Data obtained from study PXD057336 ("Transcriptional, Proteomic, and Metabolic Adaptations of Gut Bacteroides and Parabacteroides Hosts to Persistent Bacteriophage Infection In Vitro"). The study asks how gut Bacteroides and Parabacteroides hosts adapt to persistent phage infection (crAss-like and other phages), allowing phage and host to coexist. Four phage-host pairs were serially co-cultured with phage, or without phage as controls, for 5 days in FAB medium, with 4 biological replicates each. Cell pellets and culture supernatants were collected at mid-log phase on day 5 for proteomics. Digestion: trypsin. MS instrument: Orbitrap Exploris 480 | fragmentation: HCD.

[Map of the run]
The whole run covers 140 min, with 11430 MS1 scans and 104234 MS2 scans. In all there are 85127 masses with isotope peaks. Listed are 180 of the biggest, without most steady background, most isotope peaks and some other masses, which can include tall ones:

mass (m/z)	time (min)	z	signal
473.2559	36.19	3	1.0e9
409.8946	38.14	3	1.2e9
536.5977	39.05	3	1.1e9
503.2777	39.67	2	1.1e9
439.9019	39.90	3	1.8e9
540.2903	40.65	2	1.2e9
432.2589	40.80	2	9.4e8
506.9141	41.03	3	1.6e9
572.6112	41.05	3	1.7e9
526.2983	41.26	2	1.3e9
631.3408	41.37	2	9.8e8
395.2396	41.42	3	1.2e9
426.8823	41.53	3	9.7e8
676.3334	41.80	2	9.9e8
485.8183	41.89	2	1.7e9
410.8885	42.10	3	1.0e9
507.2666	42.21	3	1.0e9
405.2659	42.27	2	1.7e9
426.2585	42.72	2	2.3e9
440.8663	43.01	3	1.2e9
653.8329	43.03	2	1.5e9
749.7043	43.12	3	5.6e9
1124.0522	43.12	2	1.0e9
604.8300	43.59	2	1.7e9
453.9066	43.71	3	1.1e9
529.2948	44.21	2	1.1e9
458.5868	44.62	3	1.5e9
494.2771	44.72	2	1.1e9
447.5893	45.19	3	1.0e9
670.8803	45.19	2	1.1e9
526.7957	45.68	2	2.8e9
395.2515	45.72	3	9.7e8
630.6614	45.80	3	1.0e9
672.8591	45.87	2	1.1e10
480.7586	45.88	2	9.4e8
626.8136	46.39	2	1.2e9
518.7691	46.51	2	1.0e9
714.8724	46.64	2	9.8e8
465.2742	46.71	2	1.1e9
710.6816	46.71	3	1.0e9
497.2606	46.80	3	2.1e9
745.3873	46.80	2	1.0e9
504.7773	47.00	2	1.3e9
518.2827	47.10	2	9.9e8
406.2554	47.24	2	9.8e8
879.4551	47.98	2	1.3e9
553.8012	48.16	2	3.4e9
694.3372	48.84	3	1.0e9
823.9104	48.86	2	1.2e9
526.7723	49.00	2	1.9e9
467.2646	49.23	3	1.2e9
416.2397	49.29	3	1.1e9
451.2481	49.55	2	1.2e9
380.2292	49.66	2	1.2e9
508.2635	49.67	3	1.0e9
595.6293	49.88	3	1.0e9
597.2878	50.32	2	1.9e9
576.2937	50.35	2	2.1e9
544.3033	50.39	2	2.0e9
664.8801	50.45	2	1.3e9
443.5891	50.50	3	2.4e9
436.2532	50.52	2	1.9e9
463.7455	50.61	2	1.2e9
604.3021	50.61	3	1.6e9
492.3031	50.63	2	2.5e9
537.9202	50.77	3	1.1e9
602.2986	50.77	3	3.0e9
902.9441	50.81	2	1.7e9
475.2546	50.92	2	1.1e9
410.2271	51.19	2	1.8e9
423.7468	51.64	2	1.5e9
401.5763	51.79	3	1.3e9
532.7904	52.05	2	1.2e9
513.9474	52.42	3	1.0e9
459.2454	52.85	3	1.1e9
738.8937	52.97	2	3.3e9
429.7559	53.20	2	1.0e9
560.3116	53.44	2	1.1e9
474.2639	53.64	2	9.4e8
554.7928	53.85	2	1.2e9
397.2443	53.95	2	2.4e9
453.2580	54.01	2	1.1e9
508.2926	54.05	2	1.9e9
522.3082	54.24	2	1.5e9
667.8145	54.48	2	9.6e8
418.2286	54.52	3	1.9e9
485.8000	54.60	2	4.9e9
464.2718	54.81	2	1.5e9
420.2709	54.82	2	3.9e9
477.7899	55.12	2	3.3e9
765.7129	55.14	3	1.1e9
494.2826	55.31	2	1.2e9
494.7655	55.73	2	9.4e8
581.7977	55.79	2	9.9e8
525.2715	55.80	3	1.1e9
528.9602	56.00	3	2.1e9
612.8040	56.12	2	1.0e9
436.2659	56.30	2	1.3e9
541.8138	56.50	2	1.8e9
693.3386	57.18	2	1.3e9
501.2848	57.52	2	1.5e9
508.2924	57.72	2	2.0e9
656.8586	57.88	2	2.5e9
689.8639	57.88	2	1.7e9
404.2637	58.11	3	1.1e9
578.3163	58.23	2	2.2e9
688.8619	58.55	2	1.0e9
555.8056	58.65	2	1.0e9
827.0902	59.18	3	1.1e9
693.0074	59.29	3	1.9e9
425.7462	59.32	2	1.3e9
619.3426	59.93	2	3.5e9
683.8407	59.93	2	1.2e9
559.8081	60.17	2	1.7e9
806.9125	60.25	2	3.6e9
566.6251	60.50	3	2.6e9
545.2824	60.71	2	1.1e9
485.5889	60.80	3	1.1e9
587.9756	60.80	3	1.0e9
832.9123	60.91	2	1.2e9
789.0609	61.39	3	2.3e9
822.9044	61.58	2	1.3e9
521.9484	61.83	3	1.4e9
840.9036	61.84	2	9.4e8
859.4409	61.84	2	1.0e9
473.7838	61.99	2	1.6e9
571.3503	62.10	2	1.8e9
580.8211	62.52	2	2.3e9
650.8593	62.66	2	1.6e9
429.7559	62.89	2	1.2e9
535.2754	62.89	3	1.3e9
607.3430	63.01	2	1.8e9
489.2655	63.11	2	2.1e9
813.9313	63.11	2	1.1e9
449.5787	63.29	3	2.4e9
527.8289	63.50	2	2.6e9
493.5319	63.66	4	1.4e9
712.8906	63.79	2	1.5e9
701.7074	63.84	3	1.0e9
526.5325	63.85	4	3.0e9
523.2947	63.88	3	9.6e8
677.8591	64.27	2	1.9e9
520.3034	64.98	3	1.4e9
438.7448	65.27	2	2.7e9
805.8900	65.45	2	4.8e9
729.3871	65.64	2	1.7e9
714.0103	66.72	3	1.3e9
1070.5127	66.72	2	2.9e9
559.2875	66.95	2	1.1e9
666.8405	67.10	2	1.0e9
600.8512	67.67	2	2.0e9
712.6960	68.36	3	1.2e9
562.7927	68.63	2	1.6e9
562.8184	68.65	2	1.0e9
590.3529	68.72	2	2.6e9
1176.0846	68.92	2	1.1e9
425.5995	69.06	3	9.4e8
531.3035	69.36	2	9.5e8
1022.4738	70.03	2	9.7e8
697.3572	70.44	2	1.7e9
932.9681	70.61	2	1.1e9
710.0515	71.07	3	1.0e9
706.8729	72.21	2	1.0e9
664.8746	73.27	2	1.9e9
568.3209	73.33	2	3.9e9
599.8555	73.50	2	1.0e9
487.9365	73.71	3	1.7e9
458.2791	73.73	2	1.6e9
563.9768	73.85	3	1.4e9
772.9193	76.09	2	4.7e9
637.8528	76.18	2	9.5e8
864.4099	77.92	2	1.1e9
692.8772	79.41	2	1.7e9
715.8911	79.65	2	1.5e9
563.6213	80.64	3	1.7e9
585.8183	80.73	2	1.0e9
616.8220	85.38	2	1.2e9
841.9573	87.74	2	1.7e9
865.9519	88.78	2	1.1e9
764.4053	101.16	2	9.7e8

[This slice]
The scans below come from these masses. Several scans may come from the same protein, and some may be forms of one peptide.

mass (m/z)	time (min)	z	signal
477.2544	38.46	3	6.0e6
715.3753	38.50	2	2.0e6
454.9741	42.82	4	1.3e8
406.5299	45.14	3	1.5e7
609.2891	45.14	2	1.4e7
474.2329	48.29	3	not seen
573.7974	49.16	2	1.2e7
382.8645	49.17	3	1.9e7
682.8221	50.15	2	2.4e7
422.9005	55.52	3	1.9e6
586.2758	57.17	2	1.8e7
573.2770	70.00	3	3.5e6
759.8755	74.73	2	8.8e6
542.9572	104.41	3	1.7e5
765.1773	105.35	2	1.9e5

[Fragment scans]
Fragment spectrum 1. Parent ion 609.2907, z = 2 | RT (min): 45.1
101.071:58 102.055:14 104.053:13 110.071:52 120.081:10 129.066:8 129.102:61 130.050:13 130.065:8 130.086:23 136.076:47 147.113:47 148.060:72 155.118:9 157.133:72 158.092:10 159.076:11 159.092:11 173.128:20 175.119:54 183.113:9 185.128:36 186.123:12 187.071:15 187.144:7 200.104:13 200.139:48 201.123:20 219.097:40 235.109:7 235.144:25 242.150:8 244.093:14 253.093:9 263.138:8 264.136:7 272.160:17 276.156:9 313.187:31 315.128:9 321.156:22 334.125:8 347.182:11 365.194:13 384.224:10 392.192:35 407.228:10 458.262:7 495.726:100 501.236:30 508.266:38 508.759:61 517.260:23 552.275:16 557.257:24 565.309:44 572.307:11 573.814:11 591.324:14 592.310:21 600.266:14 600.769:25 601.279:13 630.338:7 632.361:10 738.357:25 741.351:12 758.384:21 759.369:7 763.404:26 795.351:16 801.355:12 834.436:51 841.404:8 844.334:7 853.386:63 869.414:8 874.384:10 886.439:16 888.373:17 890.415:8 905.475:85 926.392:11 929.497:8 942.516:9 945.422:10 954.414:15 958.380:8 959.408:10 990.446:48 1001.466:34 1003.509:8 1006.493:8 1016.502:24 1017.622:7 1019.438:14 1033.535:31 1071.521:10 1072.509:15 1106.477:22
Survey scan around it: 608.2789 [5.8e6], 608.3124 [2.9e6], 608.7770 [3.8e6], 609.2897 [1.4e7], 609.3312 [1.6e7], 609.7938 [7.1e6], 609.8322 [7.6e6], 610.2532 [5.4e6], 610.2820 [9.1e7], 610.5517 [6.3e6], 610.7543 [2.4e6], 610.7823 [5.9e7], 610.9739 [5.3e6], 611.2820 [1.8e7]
Suggested sequence: NLHDFNC(+57.02)GLK, firm, 99%
Source protein: Glycosyltransferase, group 2 family protein (HMPREF2531_05430, A0A139KMK8, Bacteroides intestinalis)
Peak assignments: 147.113 y1, 738.357 y6, 853.386 y7, 990.446 y8, 495.726 y8^2, 365.194 b3, 958.380 b8, 129.102 y1-H2O, 130.086 y1-NH3, 347.182 b3-H2O, 200.139 a2, 110.071 immonium H, 120.081 immonium F
Probable second peptide in the scan: LSKENWGADAE/2 at m/z 610.28, with 148.060 y1, 201.123 b2, 219.097 y2, 334.125 y3, 458.262 b4, 572.307 b5, 758.384 b6, 886.439 b8, 1001.466 b9, 1019.438 y9, 1072.509 b10, 1106.477 y10

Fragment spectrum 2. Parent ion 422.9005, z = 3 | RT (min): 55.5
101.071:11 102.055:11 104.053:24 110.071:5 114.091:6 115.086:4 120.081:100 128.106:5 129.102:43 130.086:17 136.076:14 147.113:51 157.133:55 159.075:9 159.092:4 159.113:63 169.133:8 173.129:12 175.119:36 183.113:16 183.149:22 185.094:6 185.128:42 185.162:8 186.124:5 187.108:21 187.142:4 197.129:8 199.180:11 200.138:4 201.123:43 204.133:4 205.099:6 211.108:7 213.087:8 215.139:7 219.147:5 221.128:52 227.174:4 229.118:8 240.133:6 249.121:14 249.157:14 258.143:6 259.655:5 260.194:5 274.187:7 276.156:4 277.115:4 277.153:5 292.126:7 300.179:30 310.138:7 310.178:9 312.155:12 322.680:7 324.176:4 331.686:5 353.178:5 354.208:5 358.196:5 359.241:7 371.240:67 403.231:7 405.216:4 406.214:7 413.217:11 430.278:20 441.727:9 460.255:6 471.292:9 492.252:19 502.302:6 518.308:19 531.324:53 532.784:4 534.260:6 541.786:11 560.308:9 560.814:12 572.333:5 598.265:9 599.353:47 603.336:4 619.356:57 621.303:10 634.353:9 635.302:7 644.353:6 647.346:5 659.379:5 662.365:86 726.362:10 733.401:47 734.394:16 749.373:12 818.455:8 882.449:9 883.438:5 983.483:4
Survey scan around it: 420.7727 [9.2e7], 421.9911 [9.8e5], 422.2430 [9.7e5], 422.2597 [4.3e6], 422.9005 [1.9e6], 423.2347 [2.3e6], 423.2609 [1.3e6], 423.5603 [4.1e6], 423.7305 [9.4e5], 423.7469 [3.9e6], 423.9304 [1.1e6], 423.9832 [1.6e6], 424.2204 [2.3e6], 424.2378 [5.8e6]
Suggested sequence: unknown

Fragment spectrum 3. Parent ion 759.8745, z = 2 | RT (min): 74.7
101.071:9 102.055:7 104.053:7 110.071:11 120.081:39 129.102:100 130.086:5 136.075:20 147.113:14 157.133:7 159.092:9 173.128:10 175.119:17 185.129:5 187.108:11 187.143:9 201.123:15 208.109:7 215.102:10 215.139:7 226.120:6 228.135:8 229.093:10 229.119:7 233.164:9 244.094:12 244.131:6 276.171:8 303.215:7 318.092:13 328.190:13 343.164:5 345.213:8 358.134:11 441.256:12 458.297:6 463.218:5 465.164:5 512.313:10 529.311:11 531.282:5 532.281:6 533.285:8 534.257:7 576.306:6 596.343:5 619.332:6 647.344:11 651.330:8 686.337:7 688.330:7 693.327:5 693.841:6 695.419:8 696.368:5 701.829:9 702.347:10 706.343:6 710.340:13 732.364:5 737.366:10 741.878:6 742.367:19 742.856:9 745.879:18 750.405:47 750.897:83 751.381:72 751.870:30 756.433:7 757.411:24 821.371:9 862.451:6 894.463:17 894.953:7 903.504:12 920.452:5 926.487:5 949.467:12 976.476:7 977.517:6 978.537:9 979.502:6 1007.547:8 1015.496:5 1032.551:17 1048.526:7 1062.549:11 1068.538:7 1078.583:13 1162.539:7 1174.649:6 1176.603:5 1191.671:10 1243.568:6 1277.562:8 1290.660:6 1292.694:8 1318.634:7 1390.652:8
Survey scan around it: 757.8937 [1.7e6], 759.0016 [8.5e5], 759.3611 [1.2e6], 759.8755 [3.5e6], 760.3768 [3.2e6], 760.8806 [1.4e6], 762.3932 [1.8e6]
Suggested sequence: unassigned
Part of the spectrum fits: DVIIALHPSDLPTK/2 at m/z 759.94, with 147.113 y1, 215.102 b2, 328.190 b3, 345.213 y3, 458.297 y4, 757.411 y7, 894.463 y8, 1007.547 y9, 1078.583 y10, 1174.649 b11, 1191.671 y11

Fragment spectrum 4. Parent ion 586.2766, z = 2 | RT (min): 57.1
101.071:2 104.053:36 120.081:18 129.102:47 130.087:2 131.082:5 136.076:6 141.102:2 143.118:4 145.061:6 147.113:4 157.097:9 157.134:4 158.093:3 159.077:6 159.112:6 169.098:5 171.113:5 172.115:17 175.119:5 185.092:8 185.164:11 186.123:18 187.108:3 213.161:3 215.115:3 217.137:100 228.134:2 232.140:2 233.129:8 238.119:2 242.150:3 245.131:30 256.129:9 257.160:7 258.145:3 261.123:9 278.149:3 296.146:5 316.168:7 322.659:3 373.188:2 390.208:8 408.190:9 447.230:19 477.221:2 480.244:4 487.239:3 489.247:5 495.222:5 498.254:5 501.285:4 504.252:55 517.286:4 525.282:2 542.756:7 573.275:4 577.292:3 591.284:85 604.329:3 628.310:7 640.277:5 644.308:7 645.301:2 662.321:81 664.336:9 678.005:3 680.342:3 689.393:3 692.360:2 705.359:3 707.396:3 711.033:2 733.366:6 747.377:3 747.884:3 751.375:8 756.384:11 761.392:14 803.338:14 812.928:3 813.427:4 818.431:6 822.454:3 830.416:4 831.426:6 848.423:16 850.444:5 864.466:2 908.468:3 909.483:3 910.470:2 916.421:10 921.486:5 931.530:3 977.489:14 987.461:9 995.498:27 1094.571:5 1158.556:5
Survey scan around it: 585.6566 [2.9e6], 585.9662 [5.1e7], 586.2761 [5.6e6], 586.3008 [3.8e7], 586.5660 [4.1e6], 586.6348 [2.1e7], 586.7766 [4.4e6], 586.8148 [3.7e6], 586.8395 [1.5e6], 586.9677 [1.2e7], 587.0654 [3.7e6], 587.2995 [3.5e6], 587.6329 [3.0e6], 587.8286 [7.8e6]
Suggested sequence: SPALYC(+57.02)GFEK, good, 90%
Source protein: Glycosyltransferase, group 2 family protein (HMPREF2531_05430, A0A139KMK8, Bacteroides intestinalis)
Peak assignments: 147.113 y1, 480.244 y4, 640.277 y5, 803.338 y6, 916.421 y7, 987.461 y8, 542.756 y9^2, 185.092 b2, 256.129 b3, 129.102 y1-H2O, 130.087 y1-NH3, 258.145 y2-H2O, 238.119 b3-H2O, 157.097 a2, 228.134 a3, 120.081 immonium F, 136.076 immonium Y
Probable second peptide in the scan: MLAGKPYFSVASGGGTGR/3 at m/z 585.97, with 175.119 y1, 232.140 y2, 245.131 b2, 316.168 b3, 373.188 b4, 390.208 y4, 447.230 y5, 501.285 b5, 504.252 y6, 591.284 y7, 662.321 y8, 761.392 y9, 848.423 y10, 908.468 b8, 995.498 b9, 1094.571 b10, 1158.556 y12

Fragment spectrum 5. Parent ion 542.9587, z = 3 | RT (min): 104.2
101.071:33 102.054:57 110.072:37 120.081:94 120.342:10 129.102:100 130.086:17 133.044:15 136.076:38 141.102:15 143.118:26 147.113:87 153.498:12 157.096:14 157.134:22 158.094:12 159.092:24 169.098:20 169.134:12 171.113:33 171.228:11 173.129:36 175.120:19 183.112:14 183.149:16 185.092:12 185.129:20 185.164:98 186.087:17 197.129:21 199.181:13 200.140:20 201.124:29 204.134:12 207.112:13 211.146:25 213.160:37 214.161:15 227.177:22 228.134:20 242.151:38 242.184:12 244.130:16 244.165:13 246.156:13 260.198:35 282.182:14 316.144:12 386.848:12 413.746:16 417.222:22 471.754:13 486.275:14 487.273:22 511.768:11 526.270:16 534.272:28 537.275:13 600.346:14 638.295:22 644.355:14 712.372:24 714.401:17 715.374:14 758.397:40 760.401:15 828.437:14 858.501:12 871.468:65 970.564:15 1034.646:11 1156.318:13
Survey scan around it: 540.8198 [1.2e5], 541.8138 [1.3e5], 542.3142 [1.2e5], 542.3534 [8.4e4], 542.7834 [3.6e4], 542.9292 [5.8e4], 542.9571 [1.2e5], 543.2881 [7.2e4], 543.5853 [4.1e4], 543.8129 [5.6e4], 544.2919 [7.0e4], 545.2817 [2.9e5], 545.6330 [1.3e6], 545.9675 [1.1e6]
Suggested sequence: unknown

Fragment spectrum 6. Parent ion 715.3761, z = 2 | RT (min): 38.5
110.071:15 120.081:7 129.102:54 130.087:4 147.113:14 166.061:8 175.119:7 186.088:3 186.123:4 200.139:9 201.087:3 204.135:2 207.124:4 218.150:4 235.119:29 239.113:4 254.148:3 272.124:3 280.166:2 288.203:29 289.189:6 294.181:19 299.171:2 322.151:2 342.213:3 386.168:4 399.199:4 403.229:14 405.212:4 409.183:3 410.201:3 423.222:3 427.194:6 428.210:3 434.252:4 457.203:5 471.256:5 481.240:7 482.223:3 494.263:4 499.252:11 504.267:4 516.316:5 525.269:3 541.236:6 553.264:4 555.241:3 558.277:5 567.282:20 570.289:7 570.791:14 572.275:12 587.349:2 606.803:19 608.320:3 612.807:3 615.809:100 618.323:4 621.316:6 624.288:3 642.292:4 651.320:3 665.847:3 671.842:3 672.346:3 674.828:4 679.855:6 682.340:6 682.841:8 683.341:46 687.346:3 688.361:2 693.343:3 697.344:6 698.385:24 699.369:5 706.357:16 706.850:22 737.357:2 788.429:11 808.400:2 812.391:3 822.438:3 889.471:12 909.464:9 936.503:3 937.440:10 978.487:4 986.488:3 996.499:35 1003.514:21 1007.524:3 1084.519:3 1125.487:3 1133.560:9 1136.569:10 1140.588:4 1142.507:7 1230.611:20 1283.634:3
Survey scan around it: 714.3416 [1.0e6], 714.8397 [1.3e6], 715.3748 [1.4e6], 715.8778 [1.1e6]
Suggested sequence: AKPHSSTNLAEFK, firm, 99%
Source protein: DUF386 domain-containing protein (DWX27_15800, A0A3E4KYQ2, Bacteroides intestinalis)
Peak assignments: 147.113 y1, 294.181 y2, 423.222 y3, 494.263 y4, 822.438 y7, 909.464 y8, 996.499 y9, 1133.560 y10, 567.282 y10^2, 1230.611 y11, 615.809 y11^2, 679.855 y12^2, 200.139 b2, 434.252 b4, 608.320 b6, 1007.524 b10, 504.267 b10^2, 1136.569 b11, 1283.634 b12, 129.102 y1-H2O, 130.087 y1-NH3, 405.212 y3-H2O, 978.487 y9-H2O, 558.277 y10-H2O^2, 606.803 y11-H2O^2, 280.166 b3-NH3, 201.087 int(AE), 207.124 int(PH-CO), 235.119 int(PH), 299.171 int(NLA), 322.151 int(PHS), 409.183 int(PHSS), 110.071 immonium H, 120.081 immonium F

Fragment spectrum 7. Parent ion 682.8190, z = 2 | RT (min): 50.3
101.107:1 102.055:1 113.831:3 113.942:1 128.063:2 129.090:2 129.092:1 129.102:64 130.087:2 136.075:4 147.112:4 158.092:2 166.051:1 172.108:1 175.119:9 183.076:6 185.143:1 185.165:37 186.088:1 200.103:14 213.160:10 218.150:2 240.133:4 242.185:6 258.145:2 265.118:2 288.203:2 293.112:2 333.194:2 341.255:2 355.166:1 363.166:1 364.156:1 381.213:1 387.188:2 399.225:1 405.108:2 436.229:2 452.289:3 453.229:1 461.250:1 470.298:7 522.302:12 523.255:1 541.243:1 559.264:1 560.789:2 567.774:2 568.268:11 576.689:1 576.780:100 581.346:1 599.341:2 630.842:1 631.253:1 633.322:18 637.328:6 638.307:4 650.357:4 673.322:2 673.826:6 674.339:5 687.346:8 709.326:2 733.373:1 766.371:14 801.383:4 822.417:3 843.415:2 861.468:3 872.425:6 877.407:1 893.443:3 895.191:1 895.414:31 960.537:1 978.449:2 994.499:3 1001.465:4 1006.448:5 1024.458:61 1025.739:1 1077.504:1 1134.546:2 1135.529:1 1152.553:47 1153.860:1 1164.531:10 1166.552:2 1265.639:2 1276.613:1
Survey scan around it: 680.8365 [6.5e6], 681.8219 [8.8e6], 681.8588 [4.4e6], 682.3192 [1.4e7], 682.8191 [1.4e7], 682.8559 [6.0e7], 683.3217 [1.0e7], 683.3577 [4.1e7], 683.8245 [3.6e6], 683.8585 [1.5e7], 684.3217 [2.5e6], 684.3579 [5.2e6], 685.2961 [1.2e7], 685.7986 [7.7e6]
Suggested sequence: AQYEANPEQWK isolated at M+1, good, 90%
Source protein: DUF386 domain-containing protein (DWX27_15800, A0A3E4KYQ2, Bacteroides intestinalis)
Peak assignments: 147.112 y1, 333.194 y2, 461.250 y3, 687.346 y5, 801.383 y6, 872.425 y7, 1001.465 y8, 1164.531 y9, 200.103 b2, 363.166 b3, 129.102 y1-H2O, 130.087 y1-NH3, 183.076 b2-NH3, 172.108 a2, 101.107 immonium K, 102.055 immonium E, 136.075 immonium Y

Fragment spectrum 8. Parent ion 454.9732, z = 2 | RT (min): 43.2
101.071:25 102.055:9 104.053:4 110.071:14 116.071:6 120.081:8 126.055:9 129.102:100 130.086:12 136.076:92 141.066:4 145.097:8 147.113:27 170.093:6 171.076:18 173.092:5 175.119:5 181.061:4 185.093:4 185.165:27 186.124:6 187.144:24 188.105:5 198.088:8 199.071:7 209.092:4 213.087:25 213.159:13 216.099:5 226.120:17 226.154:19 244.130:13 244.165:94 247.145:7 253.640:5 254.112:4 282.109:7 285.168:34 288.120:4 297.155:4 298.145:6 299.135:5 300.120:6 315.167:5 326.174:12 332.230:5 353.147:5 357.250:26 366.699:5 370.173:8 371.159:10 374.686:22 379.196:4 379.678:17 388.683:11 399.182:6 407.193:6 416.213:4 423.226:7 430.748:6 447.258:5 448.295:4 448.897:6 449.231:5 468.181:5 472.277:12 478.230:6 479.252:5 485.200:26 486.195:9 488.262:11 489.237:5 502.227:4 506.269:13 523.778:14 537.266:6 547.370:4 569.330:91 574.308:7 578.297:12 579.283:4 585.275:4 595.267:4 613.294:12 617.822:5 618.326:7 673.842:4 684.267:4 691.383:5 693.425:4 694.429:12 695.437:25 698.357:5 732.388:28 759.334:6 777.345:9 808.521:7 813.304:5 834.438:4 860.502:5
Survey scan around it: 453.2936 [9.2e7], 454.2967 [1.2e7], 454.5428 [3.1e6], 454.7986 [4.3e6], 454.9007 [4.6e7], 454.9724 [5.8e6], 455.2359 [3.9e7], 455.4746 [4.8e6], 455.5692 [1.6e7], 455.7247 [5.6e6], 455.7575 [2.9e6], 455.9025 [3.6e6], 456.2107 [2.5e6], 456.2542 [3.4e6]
Suggested sequence: no peptide assigned

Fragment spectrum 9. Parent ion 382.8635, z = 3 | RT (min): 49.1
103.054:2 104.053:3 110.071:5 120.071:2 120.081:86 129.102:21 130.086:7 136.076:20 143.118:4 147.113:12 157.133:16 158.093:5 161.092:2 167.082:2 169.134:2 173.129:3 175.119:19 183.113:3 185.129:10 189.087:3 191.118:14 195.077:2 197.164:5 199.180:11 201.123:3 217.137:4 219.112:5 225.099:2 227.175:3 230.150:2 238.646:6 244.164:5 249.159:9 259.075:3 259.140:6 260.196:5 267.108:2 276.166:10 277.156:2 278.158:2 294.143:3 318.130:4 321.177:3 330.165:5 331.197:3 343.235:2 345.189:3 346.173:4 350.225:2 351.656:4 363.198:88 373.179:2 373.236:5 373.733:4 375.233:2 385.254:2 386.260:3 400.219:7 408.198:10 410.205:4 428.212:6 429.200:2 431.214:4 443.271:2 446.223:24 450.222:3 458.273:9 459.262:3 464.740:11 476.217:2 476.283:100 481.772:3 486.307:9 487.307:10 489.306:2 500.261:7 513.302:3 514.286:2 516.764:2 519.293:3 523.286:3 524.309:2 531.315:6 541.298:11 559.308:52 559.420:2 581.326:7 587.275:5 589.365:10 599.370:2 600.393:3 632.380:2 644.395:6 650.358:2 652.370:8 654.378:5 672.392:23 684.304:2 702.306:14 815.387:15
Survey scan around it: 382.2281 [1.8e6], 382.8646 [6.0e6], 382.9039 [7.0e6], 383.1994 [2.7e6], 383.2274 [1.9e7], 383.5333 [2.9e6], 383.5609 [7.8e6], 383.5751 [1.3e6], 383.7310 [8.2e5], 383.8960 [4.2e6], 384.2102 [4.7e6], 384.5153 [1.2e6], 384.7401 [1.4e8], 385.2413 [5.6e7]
Suggested sequence: FALLDHESSK, firm, 99%
Source protein: DUF386 domain-containing protein (DWX27_15800, A0A3E4KYQ2, Bacteroides intestinalis)
Peak assignments: 147.113 y1, 321.177 y3, 161.092 y3^2, 450.222 y4, 587.275 y5, 294.143 y5^2, 702.306 y6, 351.656 y6^2, 815.387 y7, 408.198 y7^2, 464.740 y8^2, 500.261 y9^2, 219.112 b2, 129.102 y1-H2O, 130.086 y1-NH3, 191.118 a2, 110.071 immonium H, 120.081 immonium F

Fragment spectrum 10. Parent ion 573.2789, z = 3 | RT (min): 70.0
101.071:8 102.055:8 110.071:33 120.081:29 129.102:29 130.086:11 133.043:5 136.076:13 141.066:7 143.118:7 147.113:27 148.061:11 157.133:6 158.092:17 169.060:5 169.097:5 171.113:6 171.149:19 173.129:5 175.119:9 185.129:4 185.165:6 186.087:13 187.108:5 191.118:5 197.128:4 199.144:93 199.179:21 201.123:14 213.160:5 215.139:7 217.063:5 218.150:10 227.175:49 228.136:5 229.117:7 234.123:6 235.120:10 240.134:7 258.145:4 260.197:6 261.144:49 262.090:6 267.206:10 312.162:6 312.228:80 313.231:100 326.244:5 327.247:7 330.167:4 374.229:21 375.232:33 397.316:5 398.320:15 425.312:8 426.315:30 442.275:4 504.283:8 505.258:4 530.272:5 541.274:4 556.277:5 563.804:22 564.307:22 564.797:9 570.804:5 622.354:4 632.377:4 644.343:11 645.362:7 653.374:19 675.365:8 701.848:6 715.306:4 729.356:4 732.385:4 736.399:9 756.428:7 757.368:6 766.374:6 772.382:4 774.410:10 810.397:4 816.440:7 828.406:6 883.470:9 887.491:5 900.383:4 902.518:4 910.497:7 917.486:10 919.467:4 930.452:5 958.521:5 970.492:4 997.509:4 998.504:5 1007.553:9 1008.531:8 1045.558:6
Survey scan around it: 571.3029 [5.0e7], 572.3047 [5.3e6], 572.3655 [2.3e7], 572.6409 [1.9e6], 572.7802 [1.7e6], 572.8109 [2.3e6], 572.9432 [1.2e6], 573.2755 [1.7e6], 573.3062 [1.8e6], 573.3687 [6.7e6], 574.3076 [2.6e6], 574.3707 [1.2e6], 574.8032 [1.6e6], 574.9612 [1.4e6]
Suggested sequence: no reliable match

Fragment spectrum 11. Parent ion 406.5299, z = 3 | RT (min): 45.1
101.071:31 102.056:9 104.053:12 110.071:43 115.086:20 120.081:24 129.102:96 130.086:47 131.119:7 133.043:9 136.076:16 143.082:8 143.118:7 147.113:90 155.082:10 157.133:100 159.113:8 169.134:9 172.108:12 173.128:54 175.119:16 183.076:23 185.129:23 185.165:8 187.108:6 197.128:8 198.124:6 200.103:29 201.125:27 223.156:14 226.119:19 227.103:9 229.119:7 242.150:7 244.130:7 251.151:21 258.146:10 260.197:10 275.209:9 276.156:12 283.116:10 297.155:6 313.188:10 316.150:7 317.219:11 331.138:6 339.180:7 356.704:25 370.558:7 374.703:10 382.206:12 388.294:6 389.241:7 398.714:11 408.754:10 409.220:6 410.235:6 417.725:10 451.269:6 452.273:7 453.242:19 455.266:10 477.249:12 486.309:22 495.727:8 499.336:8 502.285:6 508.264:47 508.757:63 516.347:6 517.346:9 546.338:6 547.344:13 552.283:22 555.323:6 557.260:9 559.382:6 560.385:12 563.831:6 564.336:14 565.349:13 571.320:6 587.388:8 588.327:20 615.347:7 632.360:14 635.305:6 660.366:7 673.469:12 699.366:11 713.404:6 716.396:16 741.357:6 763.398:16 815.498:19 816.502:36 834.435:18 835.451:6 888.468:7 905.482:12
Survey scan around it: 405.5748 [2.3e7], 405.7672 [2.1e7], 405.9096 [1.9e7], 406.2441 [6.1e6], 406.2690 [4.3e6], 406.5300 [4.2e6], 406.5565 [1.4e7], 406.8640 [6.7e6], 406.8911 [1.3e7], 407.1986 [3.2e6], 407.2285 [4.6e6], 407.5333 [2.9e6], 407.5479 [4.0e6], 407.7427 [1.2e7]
Suggested sequence: NLHDFNC(+57.02)GLK, firm, 98%
Source protein: Glycosyltransferase, group 2 family protein (HMPREF2531_05430, A0A139KMK8, Bacteroides intestinalis)
Peak assignments: 147.113 y1, 260.197 y2, 317.219 y3, 159.113 y3^2, 477.249 y4, 495.727 y8^2, 129.102 y1-H2O, 130.086 y1-NH3, 110.071 immonium H, 120.081 immonium F, 133.043 immonium C(cam)
Probable second peptide in the scan: ALQAAMDKIEK/3 at m/z 406.56, with 185.129 b2, 276.156 y2, 313.188 b3, 389.241 y3, 632.360 y5, 763.398 y6, 834.435 y7, 905.482 y8

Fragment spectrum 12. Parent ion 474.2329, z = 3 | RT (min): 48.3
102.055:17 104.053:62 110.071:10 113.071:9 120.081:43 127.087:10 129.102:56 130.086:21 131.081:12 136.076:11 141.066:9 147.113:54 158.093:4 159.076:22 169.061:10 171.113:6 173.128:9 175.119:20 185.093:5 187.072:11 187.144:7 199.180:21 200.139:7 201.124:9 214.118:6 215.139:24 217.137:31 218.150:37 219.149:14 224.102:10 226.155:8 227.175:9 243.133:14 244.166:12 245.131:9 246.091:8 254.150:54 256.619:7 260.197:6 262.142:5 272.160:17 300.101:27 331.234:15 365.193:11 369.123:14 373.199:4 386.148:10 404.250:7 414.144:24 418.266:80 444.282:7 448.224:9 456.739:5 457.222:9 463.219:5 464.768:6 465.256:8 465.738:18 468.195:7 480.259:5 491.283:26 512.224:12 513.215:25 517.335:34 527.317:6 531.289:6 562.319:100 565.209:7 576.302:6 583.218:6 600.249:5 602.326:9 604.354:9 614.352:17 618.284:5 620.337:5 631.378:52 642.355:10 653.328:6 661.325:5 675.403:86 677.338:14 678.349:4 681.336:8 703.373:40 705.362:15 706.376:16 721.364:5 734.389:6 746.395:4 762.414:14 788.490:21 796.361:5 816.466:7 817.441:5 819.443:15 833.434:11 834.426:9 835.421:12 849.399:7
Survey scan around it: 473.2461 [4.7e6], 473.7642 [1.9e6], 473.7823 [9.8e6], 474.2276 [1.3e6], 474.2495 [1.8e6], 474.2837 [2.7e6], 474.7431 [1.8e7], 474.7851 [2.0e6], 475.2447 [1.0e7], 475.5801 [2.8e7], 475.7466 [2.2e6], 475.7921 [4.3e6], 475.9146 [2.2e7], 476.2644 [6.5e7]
Suggested sequence: VFEDPDNPGKFR, good, 90%
Source protein: Xylosidase/arabinosidase (DWW10_09985, A0A412YB71, Bacteroides intestinalis)
Peak assignments: 175.119 y1, 604.354 y5, 833.434 y7, 465.738 y8^2, 661.325 y11^2, 158.093 y1-NH3, 456.739 y8-H2O^2, 457.222 y8-NH3^2, 219.149 a2, 102.055 immonium E, 120.081 immonium F
Probable second peptide in the scan: EGMNVSLAK/2 at m/z 474.74, with 147.113 y1, 187.072 b2, 218.150 y2, 331.234 y3, 418.266 y4, 517.335 y5, 631.378 y6, 762.414 y7, 819.443 y8

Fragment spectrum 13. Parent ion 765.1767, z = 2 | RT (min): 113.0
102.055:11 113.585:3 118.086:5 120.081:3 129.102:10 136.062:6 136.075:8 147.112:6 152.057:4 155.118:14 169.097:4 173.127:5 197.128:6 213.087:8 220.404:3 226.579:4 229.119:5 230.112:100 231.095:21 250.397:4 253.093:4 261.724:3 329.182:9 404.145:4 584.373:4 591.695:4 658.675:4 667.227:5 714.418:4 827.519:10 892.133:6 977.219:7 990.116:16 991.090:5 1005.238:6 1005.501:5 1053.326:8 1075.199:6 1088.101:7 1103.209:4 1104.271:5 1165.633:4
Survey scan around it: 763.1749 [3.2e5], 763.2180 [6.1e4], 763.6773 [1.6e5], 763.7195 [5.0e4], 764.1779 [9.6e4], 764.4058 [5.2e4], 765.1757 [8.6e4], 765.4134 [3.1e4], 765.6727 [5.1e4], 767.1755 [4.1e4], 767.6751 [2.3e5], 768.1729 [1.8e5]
Suggested sequence: unassigned

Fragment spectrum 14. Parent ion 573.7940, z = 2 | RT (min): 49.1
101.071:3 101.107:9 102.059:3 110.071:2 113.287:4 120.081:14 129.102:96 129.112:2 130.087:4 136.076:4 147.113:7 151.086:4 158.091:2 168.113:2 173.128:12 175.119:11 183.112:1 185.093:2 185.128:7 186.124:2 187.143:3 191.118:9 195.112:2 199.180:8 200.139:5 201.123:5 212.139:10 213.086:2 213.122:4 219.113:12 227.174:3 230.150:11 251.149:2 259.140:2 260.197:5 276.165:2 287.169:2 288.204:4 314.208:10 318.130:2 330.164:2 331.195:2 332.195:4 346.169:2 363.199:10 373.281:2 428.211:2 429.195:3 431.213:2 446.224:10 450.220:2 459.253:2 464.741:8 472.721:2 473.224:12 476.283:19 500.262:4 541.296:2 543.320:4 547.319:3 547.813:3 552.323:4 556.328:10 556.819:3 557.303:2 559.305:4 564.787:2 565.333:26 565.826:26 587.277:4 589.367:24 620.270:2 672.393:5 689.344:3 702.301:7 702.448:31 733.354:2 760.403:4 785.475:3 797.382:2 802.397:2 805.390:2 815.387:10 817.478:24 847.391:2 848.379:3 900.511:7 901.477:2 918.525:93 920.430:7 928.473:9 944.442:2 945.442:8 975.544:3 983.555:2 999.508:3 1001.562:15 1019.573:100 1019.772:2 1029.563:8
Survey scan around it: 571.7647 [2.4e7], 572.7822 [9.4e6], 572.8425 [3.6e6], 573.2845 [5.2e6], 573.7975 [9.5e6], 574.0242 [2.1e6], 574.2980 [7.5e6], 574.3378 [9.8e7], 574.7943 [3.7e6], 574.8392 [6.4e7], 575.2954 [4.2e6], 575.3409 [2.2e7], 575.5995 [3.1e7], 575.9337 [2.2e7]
The same neutral mass as scan 9, at another charge and at about the same time. Recurring here: that scan's b2, y1, y4, y5, y6, y7, y8^2 and y9^2.
Suggested sequence: FALLDHESSK, good, 90%
Source protein: DUF386 domain-containing protein (DWX27_15800, A0A3E4KYQ2, Bacteroides intestinalis)
Peak assignments: 147.113 y1, 450.220 y4, 587.277 y5, 702.301 y6, 815.387 y7, 928.473 y8, 464.741 y8^2, 999.508 y9, 500.262 y9^2, 219.113 b2, 332.195 b3, 129.102 y1-H2O, 130.087 y1-NH3, 797.382 y7-H2O, 191.118 a2, 564.787 prec-H2O^2, 101.107 immonium K, 110.071 immonium H, 120.081 immonium F
Probable second peptide in the scan: KTTDLLLSTR/2 at m/z 574.34, with 175.119 y1, 230.150 b2, 276.165 y2, 331.195 b3, 363.199 y3, 446.224 b4, 476.283 y4, 559.305 b5, 589.367 y5, 672.393 b6, 702.448 y6, 785.475 b7, 817.478 y7, 918.525 y8, 1019.573 y9

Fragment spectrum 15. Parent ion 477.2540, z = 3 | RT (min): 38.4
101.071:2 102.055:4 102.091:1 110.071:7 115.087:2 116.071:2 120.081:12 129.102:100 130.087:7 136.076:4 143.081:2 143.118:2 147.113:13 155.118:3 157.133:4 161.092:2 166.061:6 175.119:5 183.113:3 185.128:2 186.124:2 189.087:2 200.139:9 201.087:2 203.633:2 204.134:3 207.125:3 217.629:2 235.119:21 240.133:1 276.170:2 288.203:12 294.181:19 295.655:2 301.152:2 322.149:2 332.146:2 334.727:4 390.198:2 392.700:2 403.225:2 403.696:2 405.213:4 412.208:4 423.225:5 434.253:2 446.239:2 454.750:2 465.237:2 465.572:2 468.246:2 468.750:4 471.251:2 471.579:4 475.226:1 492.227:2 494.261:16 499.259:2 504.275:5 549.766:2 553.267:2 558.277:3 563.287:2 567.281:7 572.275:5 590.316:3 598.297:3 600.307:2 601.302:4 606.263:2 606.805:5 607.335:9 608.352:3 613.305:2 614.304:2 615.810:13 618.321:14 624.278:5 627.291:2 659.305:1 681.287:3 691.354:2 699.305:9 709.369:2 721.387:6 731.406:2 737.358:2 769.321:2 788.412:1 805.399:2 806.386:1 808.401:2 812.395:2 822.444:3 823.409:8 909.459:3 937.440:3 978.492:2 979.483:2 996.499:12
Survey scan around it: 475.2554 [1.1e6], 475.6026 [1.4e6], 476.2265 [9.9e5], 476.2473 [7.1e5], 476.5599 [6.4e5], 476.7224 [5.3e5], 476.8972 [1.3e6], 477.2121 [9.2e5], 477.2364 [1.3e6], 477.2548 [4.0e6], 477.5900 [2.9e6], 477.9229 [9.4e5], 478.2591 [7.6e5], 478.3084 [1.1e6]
The same neutral mass as scan 6, at another charge and at about the same time. Shared peaks include scan 6's y2, y3, y4, y7, y8, y9, y10^2 and y11^2.
Suggested sequence: AKPHSSTNLAEFK, firm, 99%
Source protein: DUF386 domain-containing protein (DWX27_15800, A0A3E4KYQ2, Bacteroides intestinalis)
Peak assignments: 147.113 y1, 294.181 y2, 423.225 y3, 494.261 y4, 607.335 y5, 721.387 y6, 822.444 y7, 909.459 y8, 996.499 y9, 567.281 y10^2, 615.810 y11^2, 200.139 b2, 434.253 b4, 217.629 b4^2, 709.369 b7, 823.409 b8, 412.208 b8^2, 468.750 b9^2, 504.275 b10^2, 129.102 y1-H2O, 130.087 y1-NH3, 276.170 y2-H2O, 405.213 y3-H2O, 590.316 y5-NH3, 446.239 y8-H2O^2, 978.492 y9-H2O, 979.483 y9-NH3, 558.277 y10-H2O^2, 606.805 y11-H2O^2, 183.113 b2-NH3, 295.655 b6-H2O^2, 691.354 b7-H2O, 805.399 b8-H2O, 806.386 b8-NH3, 403.696 b8-NH3^2, 471.251 prec-H2O^3, 471.579 prec-NH3^3, 157.133 int(LA-CO), 161.092 int(ST-CO), 185.128 int(LA), 189.087 int(ST), 201.087 int(AE), 207.125 int(PH-CO), 235.119 int(PH), 322.149 int(PHS), 624.278 int(PHSSTN), 102.055 immonium E, 110.071 immonium H, 120.081 immonium F

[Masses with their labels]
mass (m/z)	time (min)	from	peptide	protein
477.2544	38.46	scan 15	AKPHSSTNLAEFK	DUF386 domain-containing protein (A0A3E4KYQ2)
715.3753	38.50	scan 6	AKPHSSTNLAEFK	DUF386 domain-containing protein (A0A3E4KYQ2)
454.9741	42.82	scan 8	unknown	-
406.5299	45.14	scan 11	NLHDFNC(+57.02)GLK	Glycosyltransferase, group 2 family protein (A0A139KMK8)
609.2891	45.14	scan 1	NLHDFNC(+57.02)GLK	Glycosyltransferase, group 2 family protein (A0A139KMK8)
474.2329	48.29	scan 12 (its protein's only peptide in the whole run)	VFEDPDNPGKFR	Xylosidase/arabinosidase (A0A412YB71) (rests on one peptide)
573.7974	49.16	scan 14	FALLDHESSK	DUF386 domain-containing protein (A0A3E4KYQ2)
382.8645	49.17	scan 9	FALLDHESSK	DUF386 domain-containing protein (A0A3E4KYQ2)
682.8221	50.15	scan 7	AQYEANPEQWK isolated at M+1	DUF386 domain-containing protein (A0A3E4KYQ2)
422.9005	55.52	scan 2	unknown	-
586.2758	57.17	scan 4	SPALYC(+57.02)GFEK	Glycosyltransferase, group 2 family protein (A0A139KMK8)
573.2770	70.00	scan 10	unknown	-
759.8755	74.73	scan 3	unknown	-
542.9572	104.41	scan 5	unknown	-
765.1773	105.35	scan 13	unknown	-

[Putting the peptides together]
- Scans 1, 4 and 11: 2 peptides of Glycosyltransferase, group 2 family protein (HMPREF2531_05430, A0A139KMK8, Bacteroides intestinalis). These scans cover residues 73-82 and 149-158 of its 317 residues.
- Scans 6, 7, 9, 14 and 15: 3 peptides of DUF386 domain-containing protein (DWX27_15800, A0A3E4KYQ2, Bacteroides intestinalis). These scans cover residues 48-71 and 133-142 of its 205 residues.